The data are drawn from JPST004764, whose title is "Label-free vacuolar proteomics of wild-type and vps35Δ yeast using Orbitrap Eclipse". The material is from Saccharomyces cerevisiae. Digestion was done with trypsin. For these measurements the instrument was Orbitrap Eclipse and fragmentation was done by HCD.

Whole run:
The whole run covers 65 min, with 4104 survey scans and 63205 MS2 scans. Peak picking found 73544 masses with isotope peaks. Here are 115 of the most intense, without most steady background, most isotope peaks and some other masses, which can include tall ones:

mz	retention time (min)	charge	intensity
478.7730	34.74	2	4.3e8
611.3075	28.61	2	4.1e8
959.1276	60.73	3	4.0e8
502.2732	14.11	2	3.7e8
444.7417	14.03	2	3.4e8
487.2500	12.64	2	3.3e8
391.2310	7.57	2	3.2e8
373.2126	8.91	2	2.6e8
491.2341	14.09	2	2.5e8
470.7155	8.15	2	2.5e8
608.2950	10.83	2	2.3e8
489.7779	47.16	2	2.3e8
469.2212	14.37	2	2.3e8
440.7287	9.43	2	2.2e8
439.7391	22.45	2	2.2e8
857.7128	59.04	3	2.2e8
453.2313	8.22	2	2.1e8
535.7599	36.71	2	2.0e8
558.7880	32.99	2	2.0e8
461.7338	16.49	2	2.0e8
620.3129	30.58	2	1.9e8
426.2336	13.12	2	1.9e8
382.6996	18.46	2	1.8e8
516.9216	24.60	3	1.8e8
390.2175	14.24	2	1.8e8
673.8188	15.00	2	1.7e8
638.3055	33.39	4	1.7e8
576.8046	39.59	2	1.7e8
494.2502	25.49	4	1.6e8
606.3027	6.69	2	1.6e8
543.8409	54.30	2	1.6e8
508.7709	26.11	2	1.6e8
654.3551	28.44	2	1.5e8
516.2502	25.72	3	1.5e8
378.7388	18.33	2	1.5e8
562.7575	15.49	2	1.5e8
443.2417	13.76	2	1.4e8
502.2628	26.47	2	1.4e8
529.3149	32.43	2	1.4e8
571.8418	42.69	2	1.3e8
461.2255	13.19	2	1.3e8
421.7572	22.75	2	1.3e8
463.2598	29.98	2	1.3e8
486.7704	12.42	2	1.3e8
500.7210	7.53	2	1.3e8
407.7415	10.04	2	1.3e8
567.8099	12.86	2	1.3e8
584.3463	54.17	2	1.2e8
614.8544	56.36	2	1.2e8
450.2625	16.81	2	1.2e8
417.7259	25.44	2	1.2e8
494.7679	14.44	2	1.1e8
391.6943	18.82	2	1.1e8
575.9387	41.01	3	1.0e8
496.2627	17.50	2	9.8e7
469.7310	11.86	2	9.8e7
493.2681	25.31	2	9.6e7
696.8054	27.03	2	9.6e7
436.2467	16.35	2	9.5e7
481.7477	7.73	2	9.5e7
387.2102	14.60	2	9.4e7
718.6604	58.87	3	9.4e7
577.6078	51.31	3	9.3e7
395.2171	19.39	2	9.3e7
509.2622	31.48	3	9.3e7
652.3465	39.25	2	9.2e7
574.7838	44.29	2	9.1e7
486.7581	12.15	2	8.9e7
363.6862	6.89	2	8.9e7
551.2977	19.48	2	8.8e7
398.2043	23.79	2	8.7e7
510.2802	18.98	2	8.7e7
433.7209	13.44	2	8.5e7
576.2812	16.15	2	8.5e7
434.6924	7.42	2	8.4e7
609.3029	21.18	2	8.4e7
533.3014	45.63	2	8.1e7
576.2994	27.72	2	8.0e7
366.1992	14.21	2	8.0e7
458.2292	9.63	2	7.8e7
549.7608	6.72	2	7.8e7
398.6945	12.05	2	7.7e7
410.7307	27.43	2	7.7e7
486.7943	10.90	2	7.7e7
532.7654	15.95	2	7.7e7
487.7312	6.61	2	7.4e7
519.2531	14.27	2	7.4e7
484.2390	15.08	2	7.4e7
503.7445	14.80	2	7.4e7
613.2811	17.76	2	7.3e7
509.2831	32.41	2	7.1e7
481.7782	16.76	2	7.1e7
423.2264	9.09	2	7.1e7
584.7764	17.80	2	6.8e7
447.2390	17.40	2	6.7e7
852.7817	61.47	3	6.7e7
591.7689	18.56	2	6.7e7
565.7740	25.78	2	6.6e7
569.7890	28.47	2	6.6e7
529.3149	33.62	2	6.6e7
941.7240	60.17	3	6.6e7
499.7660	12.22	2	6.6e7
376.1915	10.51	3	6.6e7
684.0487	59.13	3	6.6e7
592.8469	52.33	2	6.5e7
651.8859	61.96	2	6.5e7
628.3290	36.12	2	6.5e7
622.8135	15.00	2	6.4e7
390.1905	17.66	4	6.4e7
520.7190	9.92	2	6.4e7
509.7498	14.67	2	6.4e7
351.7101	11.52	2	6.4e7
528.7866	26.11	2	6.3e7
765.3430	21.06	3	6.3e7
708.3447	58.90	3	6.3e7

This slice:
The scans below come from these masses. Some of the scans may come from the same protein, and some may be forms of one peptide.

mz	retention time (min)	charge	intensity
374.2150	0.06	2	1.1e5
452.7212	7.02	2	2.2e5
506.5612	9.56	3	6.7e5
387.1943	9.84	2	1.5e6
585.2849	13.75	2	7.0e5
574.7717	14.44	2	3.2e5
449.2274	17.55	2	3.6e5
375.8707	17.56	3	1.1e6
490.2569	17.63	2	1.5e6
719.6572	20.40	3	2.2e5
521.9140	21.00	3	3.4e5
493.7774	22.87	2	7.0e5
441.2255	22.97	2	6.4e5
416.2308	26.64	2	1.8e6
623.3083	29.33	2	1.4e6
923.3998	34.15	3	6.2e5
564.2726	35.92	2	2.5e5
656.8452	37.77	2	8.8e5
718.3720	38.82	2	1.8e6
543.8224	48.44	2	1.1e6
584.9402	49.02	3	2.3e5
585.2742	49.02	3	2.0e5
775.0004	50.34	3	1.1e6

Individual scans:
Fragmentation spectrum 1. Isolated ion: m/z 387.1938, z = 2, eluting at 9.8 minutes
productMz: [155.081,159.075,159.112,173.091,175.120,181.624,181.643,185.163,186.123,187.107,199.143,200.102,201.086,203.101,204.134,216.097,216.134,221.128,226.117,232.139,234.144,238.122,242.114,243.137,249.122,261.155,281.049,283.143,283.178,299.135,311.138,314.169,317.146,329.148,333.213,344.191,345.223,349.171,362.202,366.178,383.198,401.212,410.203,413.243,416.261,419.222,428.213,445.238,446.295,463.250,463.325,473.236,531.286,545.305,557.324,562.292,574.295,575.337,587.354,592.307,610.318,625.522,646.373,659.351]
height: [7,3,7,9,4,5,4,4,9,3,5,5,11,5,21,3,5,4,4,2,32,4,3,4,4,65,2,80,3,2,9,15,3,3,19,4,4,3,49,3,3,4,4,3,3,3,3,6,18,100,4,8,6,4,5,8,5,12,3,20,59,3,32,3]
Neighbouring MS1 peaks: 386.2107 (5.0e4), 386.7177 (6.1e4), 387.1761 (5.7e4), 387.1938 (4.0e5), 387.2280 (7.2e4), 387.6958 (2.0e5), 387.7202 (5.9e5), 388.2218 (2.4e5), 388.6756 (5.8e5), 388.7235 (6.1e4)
Explained peaks: 204.134 -> y2 +GK; 261.155 -> y3 +G; 362.202 -> y4 +T; 463.250 -> y5 +T; 610.318 -> y6 +F; 311.138 -> b2 +YF; 186.123 -> y2-18; 187.107 -> y2-17; 344.191 -> y4-18; 173.091 -> y4-17(2+); 445.238 -> y5-18; 592.307 -> y6-18; 283.143 -> a2; 159.075 -> int. TG; 203.101 -> int. TT; 216.097 -> int. TGG; 221.128 -> int. FT-28; 249.122 -> int. FT; 317.146 -> int. TTGG
Candidate peptides: {"YFTTGGK": "99%"}
From: Probable oxidoreductase ENV9 (ENV9, Q08651)
Another precursor seems to contribute: GAAEIVSK, charge 2, m/z 387.72; its peaks: 200.102 -> b3; 234.144 -> y2; 329.148 -> b4; 333.213 -> y3; 446.295 -> y4; 575.337 -> y5; 646.373 -> y6

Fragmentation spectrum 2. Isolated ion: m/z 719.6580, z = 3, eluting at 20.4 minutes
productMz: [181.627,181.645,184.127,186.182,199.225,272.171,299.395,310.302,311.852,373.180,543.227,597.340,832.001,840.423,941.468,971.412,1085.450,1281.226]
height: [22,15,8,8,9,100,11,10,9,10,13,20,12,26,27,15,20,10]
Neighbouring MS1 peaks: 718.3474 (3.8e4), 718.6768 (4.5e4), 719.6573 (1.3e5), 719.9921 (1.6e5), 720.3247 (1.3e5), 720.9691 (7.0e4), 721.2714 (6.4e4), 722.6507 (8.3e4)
Explained peaks: 272.171 -> y2 +PR; 597.340 -> y5 +PID; 840.423 -> y8 +GGE; 941.468 -> y9 +T; 373.180 -> b3 +RSE; 971.412 -> b9; 1085.450 -> b10 +N; 543.227 -> b10(2+)
Candidate peptides: {"RSEPNADSNNMTGGEPIDPR": "90%"}
From: Polyamine transporter 4 (TPO4, Q12256)

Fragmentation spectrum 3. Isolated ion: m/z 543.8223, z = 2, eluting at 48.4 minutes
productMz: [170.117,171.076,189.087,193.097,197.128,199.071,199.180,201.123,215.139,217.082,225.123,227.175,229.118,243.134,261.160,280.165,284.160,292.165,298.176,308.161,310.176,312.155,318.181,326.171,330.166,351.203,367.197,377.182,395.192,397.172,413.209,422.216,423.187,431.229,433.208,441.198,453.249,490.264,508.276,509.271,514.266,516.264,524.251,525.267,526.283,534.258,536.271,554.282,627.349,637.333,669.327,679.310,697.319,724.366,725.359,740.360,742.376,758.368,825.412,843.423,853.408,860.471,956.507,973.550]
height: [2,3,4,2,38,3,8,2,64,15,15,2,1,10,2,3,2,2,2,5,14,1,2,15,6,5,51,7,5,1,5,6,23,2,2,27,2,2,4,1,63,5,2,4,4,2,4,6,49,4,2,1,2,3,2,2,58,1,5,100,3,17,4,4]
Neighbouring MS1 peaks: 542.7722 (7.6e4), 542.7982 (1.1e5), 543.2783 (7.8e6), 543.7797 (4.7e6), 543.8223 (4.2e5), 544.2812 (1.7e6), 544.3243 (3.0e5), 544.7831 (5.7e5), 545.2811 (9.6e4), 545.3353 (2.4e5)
Explained peaks: 860.471 -> y8; 973.550 -> y9 +I; 227.175 -> b2 +II; 199.180 -> a2
Candidate peptides: {"IIGDLSLLDK": "60%"}
From: Dehydrodolichyl diphosphate synthase complex subunit RER2 (RER2, P35196), if the peptide is right
Another precursor seems to contribute: ELTDLFGYK, charge 2, m/z 543.28; its peaks: 243.134 -> b2; 310.176 -> y2; 367.197 -> y3; 514.266 -> y4; 627.349 -> y5; 742.376 -> y6; 843.423 -> y7; 956.507 -> y8

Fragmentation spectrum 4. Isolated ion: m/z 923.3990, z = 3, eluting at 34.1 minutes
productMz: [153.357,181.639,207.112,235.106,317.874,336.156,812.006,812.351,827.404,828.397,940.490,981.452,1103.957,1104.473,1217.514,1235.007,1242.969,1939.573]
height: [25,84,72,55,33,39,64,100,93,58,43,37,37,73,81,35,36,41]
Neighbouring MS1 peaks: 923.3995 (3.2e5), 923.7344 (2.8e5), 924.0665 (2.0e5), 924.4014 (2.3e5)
Explained peaks: 827.404 -> y7; 940.490 -> y8 +L; 235.106 -> b2 +AY; 336.156 -> b3 +T; 207.112 -> a2
Candidate peptides: {"AYTPESC[Carbamidomethyl]GDYSSGTNHTLPTYGYAR": "60%"}
From: Histidine biosynthesis trifunctional protein (HIS4, P00815), if the peptide is right

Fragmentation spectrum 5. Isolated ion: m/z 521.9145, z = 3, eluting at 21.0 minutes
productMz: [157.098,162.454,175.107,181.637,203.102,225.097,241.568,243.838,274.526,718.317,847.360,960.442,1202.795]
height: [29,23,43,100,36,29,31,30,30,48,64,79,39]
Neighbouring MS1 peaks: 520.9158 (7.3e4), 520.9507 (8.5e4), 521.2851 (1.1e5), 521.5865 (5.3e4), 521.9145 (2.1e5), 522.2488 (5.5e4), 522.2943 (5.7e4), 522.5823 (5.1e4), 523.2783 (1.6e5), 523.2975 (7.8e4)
Explained peaks: 718.317 -> y6; 847.360 -> y7 +E; 960.442 -> y8 +L; 203.102 -> b2 +TT; 175.107 -> a2
Candidate peptides: {"TTSAGSVLEDTSMHK": "90%"}
From: Protein BNI4 (BNI4, P53858)

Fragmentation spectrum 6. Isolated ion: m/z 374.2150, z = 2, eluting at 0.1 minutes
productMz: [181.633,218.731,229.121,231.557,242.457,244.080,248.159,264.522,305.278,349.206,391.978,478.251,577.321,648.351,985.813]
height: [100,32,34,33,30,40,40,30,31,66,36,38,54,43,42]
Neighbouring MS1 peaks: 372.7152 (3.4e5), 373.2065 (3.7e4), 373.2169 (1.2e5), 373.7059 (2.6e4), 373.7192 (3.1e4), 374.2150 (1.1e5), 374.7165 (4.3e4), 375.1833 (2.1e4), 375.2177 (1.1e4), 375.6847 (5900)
Explained peaks: 248.159 -> y2 +TK; 349.206 -> y3 +T; 478.251 -> y4 +E; 577.321 -> y5 +V; 648.351 -> y6 +A
Candidate peptides: {"VAVETTK": "99%"}
From: Dehydrodolichyl diphosphate synthase complex subunit RER2 (RER2, P35196)

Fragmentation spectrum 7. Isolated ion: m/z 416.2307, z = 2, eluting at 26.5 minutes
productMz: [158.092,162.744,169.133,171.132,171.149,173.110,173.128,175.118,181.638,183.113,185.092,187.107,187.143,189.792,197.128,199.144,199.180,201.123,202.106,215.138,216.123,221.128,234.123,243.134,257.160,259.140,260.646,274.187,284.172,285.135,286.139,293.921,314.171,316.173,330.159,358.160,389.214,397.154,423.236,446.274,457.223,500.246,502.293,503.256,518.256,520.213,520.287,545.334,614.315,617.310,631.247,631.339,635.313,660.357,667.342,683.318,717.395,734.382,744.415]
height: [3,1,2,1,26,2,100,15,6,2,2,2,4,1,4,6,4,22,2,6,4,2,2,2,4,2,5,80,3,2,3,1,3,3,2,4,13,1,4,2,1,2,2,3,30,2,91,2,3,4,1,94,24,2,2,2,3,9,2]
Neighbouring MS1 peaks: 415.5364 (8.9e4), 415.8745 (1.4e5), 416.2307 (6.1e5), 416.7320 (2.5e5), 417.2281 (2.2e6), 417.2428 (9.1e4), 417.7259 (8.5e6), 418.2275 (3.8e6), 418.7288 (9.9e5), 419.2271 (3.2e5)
Explained peaks: 175.118 -> y1 +R; 274.187 -> y2 +V; 389.214 -> y3 +D; 518.256 -> y4 +E; 631.339 -> y5 +L; 316.173 -> y5(2+); 201.123 -> b2 +SL; 158.092 -> y1-17; 257.160 -> y2-17; 500.246 -> y4-18; 614.315 -> y5-17; 183.113 -> b2-18; 173.128 -> a2; 215.138 -> int. LE-28; 243.134 -> int. LE; 358.160 -> int. LED
Candidate peptides: {"SLLEDVR": "99%"}
From: Dehydrodolichyl diphosphate synthase complex subunit RER2 (RER2, P35196)

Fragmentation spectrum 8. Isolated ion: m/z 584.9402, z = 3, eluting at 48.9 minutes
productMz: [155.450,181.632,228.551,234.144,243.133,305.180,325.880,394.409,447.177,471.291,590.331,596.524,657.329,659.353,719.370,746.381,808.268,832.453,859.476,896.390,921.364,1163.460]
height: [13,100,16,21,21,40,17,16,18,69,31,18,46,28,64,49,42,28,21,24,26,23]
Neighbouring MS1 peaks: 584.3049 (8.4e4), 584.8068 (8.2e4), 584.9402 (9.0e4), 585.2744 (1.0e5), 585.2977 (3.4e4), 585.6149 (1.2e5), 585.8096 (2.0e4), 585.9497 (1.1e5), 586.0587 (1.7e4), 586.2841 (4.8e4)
Explained peaks: 234.144 -> y2 +SK; 305.180 -> y3 +A; 590.331 -> y5 +WV; 719.370 -> y6 +E; 832.453 -> y7 +L; 808.268 -> b6; 921.364 -> b7 +L
Candidate peptides: {"YMHESC[Carbamidomethyl]LLEWVASK": "90%"}
From: ERAD-associated E3 ubiquitin-protein ligase DOA10 (SSM4, P40318)

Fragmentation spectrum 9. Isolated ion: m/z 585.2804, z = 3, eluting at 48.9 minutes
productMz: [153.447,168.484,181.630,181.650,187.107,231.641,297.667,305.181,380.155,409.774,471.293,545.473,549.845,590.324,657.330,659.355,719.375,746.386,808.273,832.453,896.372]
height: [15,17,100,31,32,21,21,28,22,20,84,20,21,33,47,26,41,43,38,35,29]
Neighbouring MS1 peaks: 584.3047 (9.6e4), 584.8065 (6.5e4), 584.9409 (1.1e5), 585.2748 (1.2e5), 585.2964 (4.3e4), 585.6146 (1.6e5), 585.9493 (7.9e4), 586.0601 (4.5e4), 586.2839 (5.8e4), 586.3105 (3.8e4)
Explained peaks: 305.181 -> y3 +ASK; 590.324 -> y5 +WV; 719.375 -> y6 +E; 832.453 -> y7 +L; 808.273 -> b6
Candidate peptides: {"YMHESC[Carbamidomethyl]LLEWVASK with an M+1 precursor": "90%"}
From: ERAD-associated E3 ubiquitin-protein ligase DOA10 (SSM4, P40318)

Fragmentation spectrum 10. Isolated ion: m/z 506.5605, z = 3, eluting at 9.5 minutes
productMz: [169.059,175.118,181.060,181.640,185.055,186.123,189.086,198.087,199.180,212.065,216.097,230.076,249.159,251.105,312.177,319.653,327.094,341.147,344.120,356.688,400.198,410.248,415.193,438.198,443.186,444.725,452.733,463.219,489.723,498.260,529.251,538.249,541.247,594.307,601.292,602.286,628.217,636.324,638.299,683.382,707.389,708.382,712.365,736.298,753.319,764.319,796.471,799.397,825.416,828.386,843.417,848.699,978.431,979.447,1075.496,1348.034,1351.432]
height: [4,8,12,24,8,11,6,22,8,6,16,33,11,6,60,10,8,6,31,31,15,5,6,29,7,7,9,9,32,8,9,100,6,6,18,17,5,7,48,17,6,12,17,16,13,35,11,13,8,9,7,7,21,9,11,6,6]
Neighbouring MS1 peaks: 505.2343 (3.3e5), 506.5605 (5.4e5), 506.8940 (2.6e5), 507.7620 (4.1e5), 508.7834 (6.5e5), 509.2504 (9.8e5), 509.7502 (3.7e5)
Explained peaks: 175.118 -> y1 +R; 312.177 -> y2 +H; 541.247 -> y4 +ND; 638.299 -> y5 +P; 319.653 -> y5(2+); 753.319 -> y6 +D; 978.431 -> y8 +PQ; 489.723 -> y8(2+); 1075.496 -> y9 +P; 538.249 -> y9(2+); 230.076 -> b2 +ND; 344.120 -> b3 +N; 443.186 -> b4 +V; 736.298 -> y6-17; 212.065 -> b2-18; 327.094 -> b3-17; 415.193 -> a4; 341.147 -> int. PQD; 438.198 -> int. PPQD
Candidate peptides: {"NDNVPPQDPNDHR": "99%"}
From: ERAD-associated E3 ubiquitin-protein ligase DOA10 (SSM4, P40318)

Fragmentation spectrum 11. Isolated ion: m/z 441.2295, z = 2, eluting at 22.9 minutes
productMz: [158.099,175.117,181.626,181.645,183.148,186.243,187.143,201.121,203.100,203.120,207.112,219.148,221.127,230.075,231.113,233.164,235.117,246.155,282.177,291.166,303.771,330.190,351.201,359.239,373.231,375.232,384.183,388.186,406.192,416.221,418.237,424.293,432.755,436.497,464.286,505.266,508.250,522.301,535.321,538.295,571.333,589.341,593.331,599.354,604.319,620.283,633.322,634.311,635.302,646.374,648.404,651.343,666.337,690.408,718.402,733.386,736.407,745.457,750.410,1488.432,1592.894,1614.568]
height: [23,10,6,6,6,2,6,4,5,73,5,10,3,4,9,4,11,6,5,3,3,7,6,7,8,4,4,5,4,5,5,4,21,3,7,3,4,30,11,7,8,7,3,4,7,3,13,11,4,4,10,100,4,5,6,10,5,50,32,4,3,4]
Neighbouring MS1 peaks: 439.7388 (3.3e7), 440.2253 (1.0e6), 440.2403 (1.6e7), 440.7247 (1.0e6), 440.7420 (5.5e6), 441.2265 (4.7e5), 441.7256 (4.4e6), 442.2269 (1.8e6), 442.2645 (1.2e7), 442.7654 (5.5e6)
Explained peaks: 175.117 -> y1 +R; 246.155 -> y2 +A; 359.239 -> y3 +L; 522.301 -> y4 +Y; 651.343 -> y5 +E; 750.410 -> y6 +V; 231.113 -> b2 +MV; 634.311 -> y5-17; 733.386 -> y6-17; 203.120 -> a2; 505.266 -> int. VEYL
Candidate peptides: {"MVEYLAR": "99%"}
From: ERAD-associated E3 ubiquitin-protein ligase DOA10 (SSM4, P40318)
Another precursor seems to contribute: HPLALGFK, charge 2, m/z 441.76; its peaks: 235.117 -> b2; 351.201 -> y3; 464.286 -> y4; 535.321 -> y5; 589.341 -> b6; 648.404 -> y6; 736.407 -> b7; 745.457 -> y7

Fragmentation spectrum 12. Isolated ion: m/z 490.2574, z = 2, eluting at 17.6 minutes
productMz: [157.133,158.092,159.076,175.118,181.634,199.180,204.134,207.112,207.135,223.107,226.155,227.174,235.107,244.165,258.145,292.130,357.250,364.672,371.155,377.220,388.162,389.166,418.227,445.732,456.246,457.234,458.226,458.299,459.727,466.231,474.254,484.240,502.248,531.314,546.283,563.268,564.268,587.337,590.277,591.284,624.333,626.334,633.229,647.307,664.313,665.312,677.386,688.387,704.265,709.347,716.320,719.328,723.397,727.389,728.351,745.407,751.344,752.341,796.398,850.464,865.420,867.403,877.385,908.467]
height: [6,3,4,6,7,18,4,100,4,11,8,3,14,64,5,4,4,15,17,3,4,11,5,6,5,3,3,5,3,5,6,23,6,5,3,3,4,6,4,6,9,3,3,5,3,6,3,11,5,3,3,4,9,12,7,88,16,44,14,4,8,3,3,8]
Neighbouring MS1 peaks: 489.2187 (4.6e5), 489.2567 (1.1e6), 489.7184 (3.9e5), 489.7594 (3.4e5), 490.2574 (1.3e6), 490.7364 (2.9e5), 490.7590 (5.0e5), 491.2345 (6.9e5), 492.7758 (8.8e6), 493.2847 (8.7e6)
Explained peaks: 244.165 -> y2 +PK; 357.250 -> y3 +I; 458.299 -> y4 +T; 587.337 -> y5 +E; 688.387 -> y6 +T; 745.407 -> y7 +G; 908.467 -> y8 +Y; 235.107 -> b2 +AY; 292.130 -> b3 +G; 226.155 -> y2-18; 727.389 -> y7-18; 445.732 -> y8-18(2+); 207.112 -> a2; 159.076 -> int. GT; 389.166 -> int. GTET
Candidate peptides: {"AYGTETIPK": "99%"}
From: Histidine biosynthesis trifunctional protein (HIS4, P00815)

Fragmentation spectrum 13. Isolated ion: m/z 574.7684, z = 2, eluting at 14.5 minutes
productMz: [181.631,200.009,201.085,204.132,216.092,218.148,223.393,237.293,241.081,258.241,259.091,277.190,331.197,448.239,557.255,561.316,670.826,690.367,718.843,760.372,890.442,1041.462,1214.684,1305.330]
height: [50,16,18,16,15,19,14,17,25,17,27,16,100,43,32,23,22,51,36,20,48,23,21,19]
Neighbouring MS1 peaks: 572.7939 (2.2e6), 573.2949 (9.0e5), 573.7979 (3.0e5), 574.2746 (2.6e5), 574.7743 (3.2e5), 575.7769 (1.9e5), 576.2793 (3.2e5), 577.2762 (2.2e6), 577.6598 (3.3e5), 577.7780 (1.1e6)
Explained peaks: 218.148 -> y2 +AK; 448.239 -> y4 +TE; 561.316 -> y5 +L; 690.367 -> y6 +E; 890.442 -> y8 +AE; 259.091 -> b2 +EE; 241.081 -> b2-18
Candidate peptides: {"EEAEELTEAK": "99%"}
From: Histidine biosynthesis trifunctional protein (HIS4, P00815)

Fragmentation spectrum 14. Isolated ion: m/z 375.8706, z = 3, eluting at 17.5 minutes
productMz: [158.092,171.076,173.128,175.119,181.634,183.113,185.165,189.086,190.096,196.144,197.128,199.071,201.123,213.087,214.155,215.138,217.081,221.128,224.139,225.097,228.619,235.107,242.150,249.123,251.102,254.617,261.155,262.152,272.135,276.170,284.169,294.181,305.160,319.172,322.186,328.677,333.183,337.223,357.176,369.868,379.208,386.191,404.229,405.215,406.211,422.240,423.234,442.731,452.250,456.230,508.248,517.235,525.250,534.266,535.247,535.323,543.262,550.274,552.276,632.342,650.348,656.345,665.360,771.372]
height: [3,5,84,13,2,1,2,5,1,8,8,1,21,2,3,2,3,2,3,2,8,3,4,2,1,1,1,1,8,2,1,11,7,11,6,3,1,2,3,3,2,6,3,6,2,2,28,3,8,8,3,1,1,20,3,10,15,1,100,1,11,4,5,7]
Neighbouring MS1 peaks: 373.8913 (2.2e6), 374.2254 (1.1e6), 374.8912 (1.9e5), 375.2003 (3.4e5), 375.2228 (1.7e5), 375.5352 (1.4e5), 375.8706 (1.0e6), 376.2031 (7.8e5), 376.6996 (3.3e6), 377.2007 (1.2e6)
Explained peaks: 175.119 -> y1 +R; 262.152 -> y2 +S; 319.172 -> y3 +G; 456.230 -> y4 +H; 228.619 -> y4(2+); 543.262 -> y5 +S; 272.135 -> y5(2+); 656.345 -> y6 +I; 328.677 -> y6(2+); 771.372 -> y7 +D; 386.191 -> y7(2+); 442.731 -> y8(2+) +I; 333.183 -> y9(3+) +I; 242.150 -> b2 +QI; 158.092 -> y1-17; 525.250 -> y5-18; 224.139 -> b2-18; 337.223 -> b3-18; 452.250 -> b4-18; 214.155 -> a2; 369.868 -> precursor-18(3+)
Candidate peptides: {"QIIDISHGSR": "99%"}
From: ERAD-associated E3 ubiquitin-protein ligase DOA10 (SSM4, P40318)

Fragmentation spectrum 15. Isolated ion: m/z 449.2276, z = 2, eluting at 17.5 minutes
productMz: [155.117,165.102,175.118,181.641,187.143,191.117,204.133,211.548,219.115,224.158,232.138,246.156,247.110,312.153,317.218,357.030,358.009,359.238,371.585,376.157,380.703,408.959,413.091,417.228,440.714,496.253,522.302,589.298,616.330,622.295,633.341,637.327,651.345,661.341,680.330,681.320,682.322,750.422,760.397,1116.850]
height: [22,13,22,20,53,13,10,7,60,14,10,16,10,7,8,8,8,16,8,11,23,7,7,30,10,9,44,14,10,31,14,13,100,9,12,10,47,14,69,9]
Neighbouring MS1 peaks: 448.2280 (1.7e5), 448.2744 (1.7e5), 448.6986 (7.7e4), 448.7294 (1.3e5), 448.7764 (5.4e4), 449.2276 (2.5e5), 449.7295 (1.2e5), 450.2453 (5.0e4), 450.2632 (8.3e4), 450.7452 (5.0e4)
Against scan 11, this peptide measures about 16.00 Da heavier. Recurring here: that scan's y1, y2, y3, y4, y5 and y6. Moved by the same mass: scan 11's b2 to 247.110.
Explained peaks: 175.118 -> y1 +R; 246.156 -> y2 +A; 359.238 -> y3 +L; 522.302 -> y4 +Y; 651.345 -> y5 +E; 750.422 -> y6 +V; 247.110 -> b2 +M[Oxidation]V; 376.157 -> b3 +E; 633.341 -> y5-18; 312.153 -> b3-64; 219.115 -> a2; 417.228 -> precursor-64(2+); 440.714 -> precursor-17(2+)
Candidate peptides: {"M[Oxidation]VEYLAR": "99%"}
From: ERAD-associated E3 ubiquitin-protein ligase DOA10 (SSM4, P40318)

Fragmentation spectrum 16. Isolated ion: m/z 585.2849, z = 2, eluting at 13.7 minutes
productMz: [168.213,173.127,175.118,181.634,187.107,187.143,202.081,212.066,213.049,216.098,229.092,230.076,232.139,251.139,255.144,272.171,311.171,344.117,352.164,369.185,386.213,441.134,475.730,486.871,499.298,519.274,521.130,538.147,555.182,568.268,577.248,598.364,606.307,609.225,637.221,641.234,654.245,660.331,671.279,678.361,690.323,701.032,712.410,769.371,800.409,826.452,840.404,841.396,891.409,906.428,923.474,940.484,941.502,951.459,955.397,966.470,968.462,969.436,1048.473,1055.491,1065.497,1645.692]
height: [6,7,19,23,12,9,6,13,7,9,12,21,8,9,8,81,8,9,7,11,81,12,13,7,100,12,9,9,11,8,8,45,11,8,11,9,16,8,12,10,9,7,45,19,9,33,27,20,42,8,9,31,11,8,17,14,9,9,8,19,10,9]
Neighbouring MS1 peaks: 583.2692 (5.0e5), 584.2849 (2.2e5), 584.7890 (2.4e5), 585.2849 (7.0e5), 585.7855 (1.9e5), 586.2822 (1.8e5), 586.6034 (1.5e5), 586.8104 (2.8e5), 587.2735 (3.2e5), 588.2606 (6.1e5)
Explained peaks: 175.118 -> y1 +R; 272.171 -> y2 +P; 386.213 -> y3 +N; 499.298 -> y4 +I; 598.364 -> y5 +V; 712.410 -> y6 +N; 826.452 -> y7 +N; 940.484 -> y8 +N; 230.076 -> b2 +DN; 344.117 -> b3 +N; 671.279 -> b6 +NNV; 255.144 -> y2-17; 369.185 -> y3-17; 923.474 -> y8-17; 212.066 -> b2-18; 213.049 -> b2-17; 441.134 -> b4-17; 555.182 -> b5-17; 654.245 -> b6-17; 202.081 -> a2; 229.092 -> int. NN
Candidate peptides: {"DNNNNVINPR": "99%"}
From: ERAD-associated E3 ubiquitin-protein ligase DOA10 (SSM4, P40318)

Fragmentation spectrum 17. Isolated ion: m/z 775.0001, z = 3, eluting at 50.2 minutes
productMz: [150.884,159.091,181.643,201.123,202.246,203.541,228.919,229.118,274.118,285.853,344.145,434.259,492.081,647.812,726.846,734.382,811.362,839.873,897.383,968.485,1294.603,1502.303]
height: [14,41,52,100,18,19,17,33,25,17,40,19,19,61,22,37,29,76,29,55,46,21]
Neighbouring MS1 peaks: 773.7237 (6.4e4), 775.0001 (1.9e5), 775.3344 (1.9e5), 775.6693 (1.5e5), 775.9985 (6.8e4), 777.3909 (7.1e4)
Explained peaks: 434.259 -> y4; 734.382 -> y6 +NW; 968.485 -> y8 +PH; 1294.603 -> y11 +PDN; 647.812 -> y11(2+); 811.362 -> y14(2+) +PDD; 839.873 -> y15(2+) +G; 897.383 -> y16(2+) +D; 229.118 -> b2 +DL; 344.145 -> b3 +D; 201.123 -> a2; 274.118 -> int. WS; 159.091 -> Imm-W
Candidate peptides: {"DLDWDGPDDPDNPHNWSSLK": "90%"}
From: Polyamine transporter 4 (TPO4, Q12256)

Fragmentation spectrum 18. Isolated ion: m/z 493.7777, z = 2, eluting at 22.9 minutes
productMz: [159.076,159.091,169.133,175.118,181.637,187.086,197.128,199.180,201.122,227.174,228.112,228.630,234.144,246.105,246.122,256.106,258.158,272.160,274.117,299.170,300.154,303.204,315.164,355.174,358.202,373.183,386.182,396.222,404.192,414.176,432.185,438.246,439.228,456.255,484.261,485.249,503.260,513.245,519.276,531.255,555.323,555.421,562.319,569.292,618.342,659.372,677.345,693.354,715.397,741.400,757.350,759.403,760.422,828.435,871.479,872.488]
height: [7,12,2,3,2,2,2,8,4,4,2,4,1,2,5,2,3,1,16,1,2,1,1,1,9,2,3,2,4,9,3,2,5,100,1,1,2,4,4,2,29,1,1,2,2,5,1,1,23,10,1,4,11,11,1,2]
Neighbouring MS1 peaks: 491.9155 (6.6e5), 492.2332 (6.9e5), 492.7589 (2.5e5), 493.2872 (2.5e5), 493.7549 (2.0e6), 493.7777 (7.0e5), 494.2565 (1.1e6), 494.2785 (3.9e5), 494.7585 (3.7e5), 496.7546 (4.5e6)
Explained peaks: 303.204 -> y3 +GVK; 519.276 -> y5 +TD; 618.342 -> y6 +V; 715.397 -> y7 +P; 358.202 -> y7(2+); 159.076 -> b2 +TG; 272.160 -> b3 +L
Candidate peptides: {"TGLPVTDGVK": "90%"}
From: Oxygen-dependent coproporphyrinogen-III oxidase (HEM13, P11353)
Another precursor seems to contribute: SASWVPPSR, charge 2, m/z 493.75; its peaks: 175.118 -> y1; 246.105 -> b3; 432.185 -> b4; 456.255 -> y4; 531.255 -> b5; 555.323 -> y5; 741.400 -> y6; 828.435 -> y7

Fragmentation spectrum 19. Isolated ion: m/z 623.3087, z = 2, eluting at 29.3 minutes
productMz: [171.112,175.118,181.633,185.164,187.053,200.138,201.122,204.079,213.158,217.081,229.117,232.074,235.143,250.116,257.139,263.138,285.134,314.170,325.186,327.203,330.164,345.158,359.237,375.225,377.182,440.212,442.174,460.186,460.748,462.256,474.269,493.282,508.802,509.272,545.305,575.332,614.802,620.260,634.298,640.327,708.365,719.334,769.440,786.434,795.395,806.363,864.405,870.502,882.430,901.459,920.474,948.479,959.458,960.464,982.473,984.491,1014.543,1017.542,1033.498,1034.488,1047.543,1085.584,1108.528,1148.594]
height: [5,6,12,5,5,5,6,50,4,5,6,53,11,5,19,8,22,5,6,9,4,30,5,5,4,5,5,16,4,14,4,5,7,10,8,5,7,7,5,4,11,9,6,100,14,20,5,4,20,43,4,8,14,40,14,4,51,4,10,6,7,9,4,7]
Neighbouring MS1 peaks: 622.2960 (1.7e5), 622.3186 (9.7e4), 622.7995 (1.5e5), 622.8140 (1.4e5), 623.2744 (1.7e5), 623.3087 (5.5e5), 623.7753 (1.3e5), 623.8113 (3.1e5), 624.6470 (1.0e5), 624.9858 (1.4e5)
Explained peaks: 375.225 -> y3 +VEK; 462.256 -> y4 +S; 575.332 -> y5 +L; 786.434 -> y7 +PN; 901.459 -> y8 +D; 1014.543 -> y9 +L; 1085.584 -> y10 +A; 232.074 -> b2 +C[Carbamidomethyl]A; 345.158 -> b3 +L; 460.186 -> b4 +D; 442.174 -> b4-18; 204.079 -> a2; 614.802 -> precursor-17(2+); 201.122 -> int. LS; 229.117 -> int. LD; 325.186 -> int. PNL; 440.212 -> int. LDPN; 640.327 -> int. PNLSVE
Candidate peptides: {"C[Carbamidomethyl]ALDPNLSVEK": "99%"}
From: Probable oxidoreductase ENV9 (ENV9, Q08651)

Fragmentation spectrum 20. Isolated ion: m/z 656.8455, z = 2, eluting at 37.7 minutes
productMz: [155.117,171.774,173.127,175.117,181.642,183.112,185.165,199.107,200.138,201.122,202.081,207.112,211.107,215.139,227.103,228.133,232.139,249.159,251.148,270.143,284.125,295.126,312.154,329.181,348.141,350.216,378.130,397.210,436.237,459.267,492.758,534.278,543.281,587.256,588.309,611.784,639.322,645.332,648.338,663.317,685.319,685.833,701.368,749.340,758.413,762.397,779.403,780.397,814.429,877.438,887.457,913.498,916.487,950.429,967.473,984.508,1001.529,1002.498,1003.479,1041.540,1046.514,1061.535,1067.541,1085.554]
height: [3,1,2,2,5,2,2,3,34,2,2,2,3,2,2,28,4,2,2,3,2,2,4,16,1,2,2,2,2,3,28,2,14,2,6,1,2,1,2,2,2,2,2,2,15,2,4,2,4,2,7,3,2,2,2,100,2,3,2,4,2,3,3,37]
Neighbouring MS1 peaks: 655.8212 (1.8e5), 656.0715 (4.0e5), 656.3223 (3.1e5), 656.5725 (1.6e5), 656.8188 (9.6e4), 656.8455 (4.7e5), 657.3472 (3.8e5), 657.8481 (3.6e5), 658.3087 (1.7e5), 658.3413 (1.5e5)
Explained peaks: 175.117 -> y1 +R; 232.139 -> y2 +G; 459.267 -> y4 +NI; 588.309 -> y5 +E; 758.413 -> y7 +GL; 887.457 -> y8 +E; 984.508 -> y9 +P; 492.758 -> y9(2+); 1085.554 -> y10 +T; 543.281 -> y10(2+); 228.133 -> b2 +NI; 329.181 -> b3 +T; 967.473 -> y9-17; 1067.541 -> y10-18; 534.278 -> y10-18(2+); 211.107 -> b2-17; 312.154 -> b3-17; 200.138 -> a2; 199.107 -> int. TP; 215.139 -> int. IT; 227.103 -> int. PE; 284.125 -> int. PEG; 397.210 -> int. PEGL
Candidate peptides: {"NITPEGLENIGR": "99%"}
From: Histidine biosynthesis trifunctional protein (HIS4, P00815)

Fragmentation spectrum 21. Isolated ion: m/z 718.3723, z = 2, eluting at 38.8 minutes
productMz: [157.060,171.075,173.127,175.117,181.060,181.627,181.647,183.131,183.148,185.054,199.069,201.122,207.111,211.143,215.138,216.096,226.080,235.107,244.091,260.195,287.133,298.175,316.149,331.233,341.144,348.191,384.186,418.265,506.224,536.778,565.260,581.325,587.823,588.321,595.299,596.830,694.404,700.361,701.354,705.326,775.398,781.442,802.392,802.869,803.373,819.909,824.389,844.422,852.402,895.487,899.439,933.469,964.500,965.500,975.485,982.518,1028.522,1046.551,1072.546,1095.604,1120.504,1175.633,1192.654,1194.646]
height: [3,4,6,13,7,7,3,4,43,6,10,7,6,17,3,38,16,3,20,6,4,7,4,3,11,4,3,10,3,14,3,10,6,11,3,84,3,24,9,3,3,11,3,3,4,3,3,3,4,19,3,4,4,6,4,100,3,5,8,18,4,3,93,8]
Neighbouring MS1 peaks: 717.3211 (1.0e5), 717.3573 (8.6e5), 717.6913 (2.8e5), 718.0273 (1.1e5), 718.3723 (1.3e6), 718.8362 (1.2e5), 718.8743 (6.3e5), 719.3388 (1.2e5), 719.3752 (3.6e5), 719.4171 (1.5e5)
Explained peaks: 260.195 -> y2 +IK; 331.233 -> y3 +A; 418.265 -> y4 +S; 581.325 -> y5 +Y; 694.404 -> y6 +L; 781.442 -> y7 +S; 895.487 -> y8 +N; 982.518 -> y9 +S; 1095.604 -> y10 +I; 1192.654 -> y11 +P; 596.830 -> y11(2+); 244.091 -> b2 +NE; 341.144 -> b3 +P; 964.500 -> y9-18; 965.500 -> y9-17; 1175.633 -> y11-17; 587.823 -> y11-18(2+); 588.321 -> y11-17(2+); 226.080 -> b2-18; 216.096 -> a2; 173.127 -> int. IS-28; 183.148 -> int. PI-28; 201.122 -> int. IS; 211.143 -> int. PI; 298.175 -> int. PIS
Candidate peptides: {"NEPISNSLYSAIK": "99%"}
From: Polyamine transporter 4 (TPO4, Q12256)

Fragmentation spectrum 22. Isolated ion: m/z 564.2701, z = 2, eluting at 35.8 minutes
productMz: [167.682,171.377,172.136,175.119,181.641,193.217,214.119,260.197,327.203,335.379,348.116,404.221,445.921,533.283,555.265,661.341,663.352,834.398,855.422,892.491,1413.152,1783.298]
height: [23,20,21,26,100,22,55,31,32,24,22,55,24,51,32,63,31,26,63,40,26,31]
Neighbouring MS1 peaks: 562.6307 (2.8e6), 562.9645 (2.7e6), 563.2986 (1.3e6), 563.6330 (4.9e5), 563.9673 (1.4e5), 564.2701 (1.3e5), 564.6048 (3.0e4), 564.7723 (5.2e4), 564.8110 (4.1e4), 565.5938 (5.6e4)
Explained peaks: none made
Candidate peptides: no confident match

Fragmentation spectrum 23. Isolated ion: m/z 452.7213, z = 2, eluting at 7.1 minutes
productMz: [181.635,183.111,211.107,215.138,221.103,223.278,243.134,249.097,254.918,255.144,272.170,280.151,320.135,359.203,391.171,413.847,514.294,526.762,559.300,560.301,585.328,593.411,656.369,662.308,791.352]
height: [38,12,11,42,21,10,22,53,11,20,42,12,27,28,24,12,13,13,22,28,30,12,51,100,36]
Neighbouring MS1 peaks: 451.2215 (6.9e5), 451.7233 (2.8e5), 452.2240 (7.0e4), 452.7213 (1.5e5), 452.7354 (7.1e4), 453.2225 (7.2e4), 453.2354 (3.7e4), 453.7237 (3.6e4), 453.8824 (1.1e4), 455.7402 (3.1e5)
Explained peaks: 272.170 -> y2 +PR; 359.203 -> y3 +S; 662.308 -> y6 +TSD; 791.352 -> y7 +E; 243.134 -> b2 +IE; 255.144 -> y2-17; 215.138 -> a2
Candidate peptides: {"IETSDSPR": "95%"}
From: Protein BNI4 (BNI4, P53858)

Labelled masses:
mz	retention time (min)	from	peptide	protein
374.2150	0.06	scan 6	VAVETTK	RER2
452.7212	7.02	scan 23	IETSDSPR	BNI4
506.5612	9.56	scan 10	NDNVPPQDPNDHR	SSM4
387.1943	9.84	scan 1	YFTTGGK	ENV9
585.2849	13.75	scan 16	DNNNNVINPR	SSM4
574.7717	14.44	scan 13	EEAEELTEAK	HIS4
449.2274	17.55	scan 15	M[Oxidation]VEYLAR	SSM4
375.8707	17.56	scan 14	QIIDISHGSR	SSM4
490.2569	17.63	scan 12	AYGTETIPK	HIS4
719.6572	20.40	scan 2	RSEPNADSNNMTGGEPIDPR	TPO4
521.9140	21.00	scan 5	TTSAGSVLEDTSMHK	BNI4
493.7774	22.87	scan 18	TGLPVTDGVK	HEM13
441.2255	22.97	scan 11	MVEYLAR	SSM4
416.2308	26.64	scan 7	SLLEDVR	RER2
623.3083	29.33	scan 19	C[Carbamidomethyl]ALDPNLSVEK	ENV9
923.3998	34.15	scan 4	AYTPESC[Carbamidomethyl]GDYSSGTNHTLPTYGYAR (uncertain)	HIS4, if the peptide is right
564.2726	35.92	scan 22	unknown	-
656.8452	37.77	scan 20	NITPEGLENIGR	HIS4
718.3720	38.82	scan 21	NEPISNSLYSAIK	TPO4
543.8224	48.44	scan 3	IIGDLSLLDK (uncertain)	RER2, if the peptide is right
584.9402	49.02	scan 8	YMHESC[Carbamidomethyl]LLEWVASK	SSM4
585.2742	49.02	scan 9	YMHESC[Carbamidomethyl]LLEWVASK with an M+1 precursor	SSM4
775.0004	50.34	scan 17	DLDWDGPDDPDNPHNWSSLK	TPO4

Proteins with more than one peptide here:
- Scans 1 and 19: 2 peptides of Probable oxidoreductase ENV9 (ENV9, Q08651). These scans cover residues 277-287 and 292-298 of its 330 residues.
- Scans 2, 17 and 21: 3 peptides of Polyamine transporter 4 (TPO4, Q12256). These scans cover residues 51-90 and 627-639 of its 659 residues.
- Scans 5 and 23: 2 peptides of Protein BNI4 (BNI4, P53858). These scans cover residues 276-290 and 359-366 of its 892 residues.
- Scans 6 and 7: 2 peptides of Dehydrodolichyl diphosphate synthase complex subunit RER2 (RER2, P35196). These scans cover residues 136-149 of its 286 residues. Scan 3 may belong here too.
- Scans 8, 9, 10, 11, 14, 15 and 16: 5 peptides of ERAD-associated E3 ubiquitin-protein ligase DOA10 (SSM4, P40318). These scans cover residues 64-77, 261-267, 292-314 and 1241-1250 of its 1319 residues.
- Scans 12, 13 and 20: 3 peptides of Histidine biosynthesis trifunctional protein (HIS4, P00815). These scans cover residues 281-290, 552-560 and 755-766 of its 799 residues. Scan 4 may belong here too.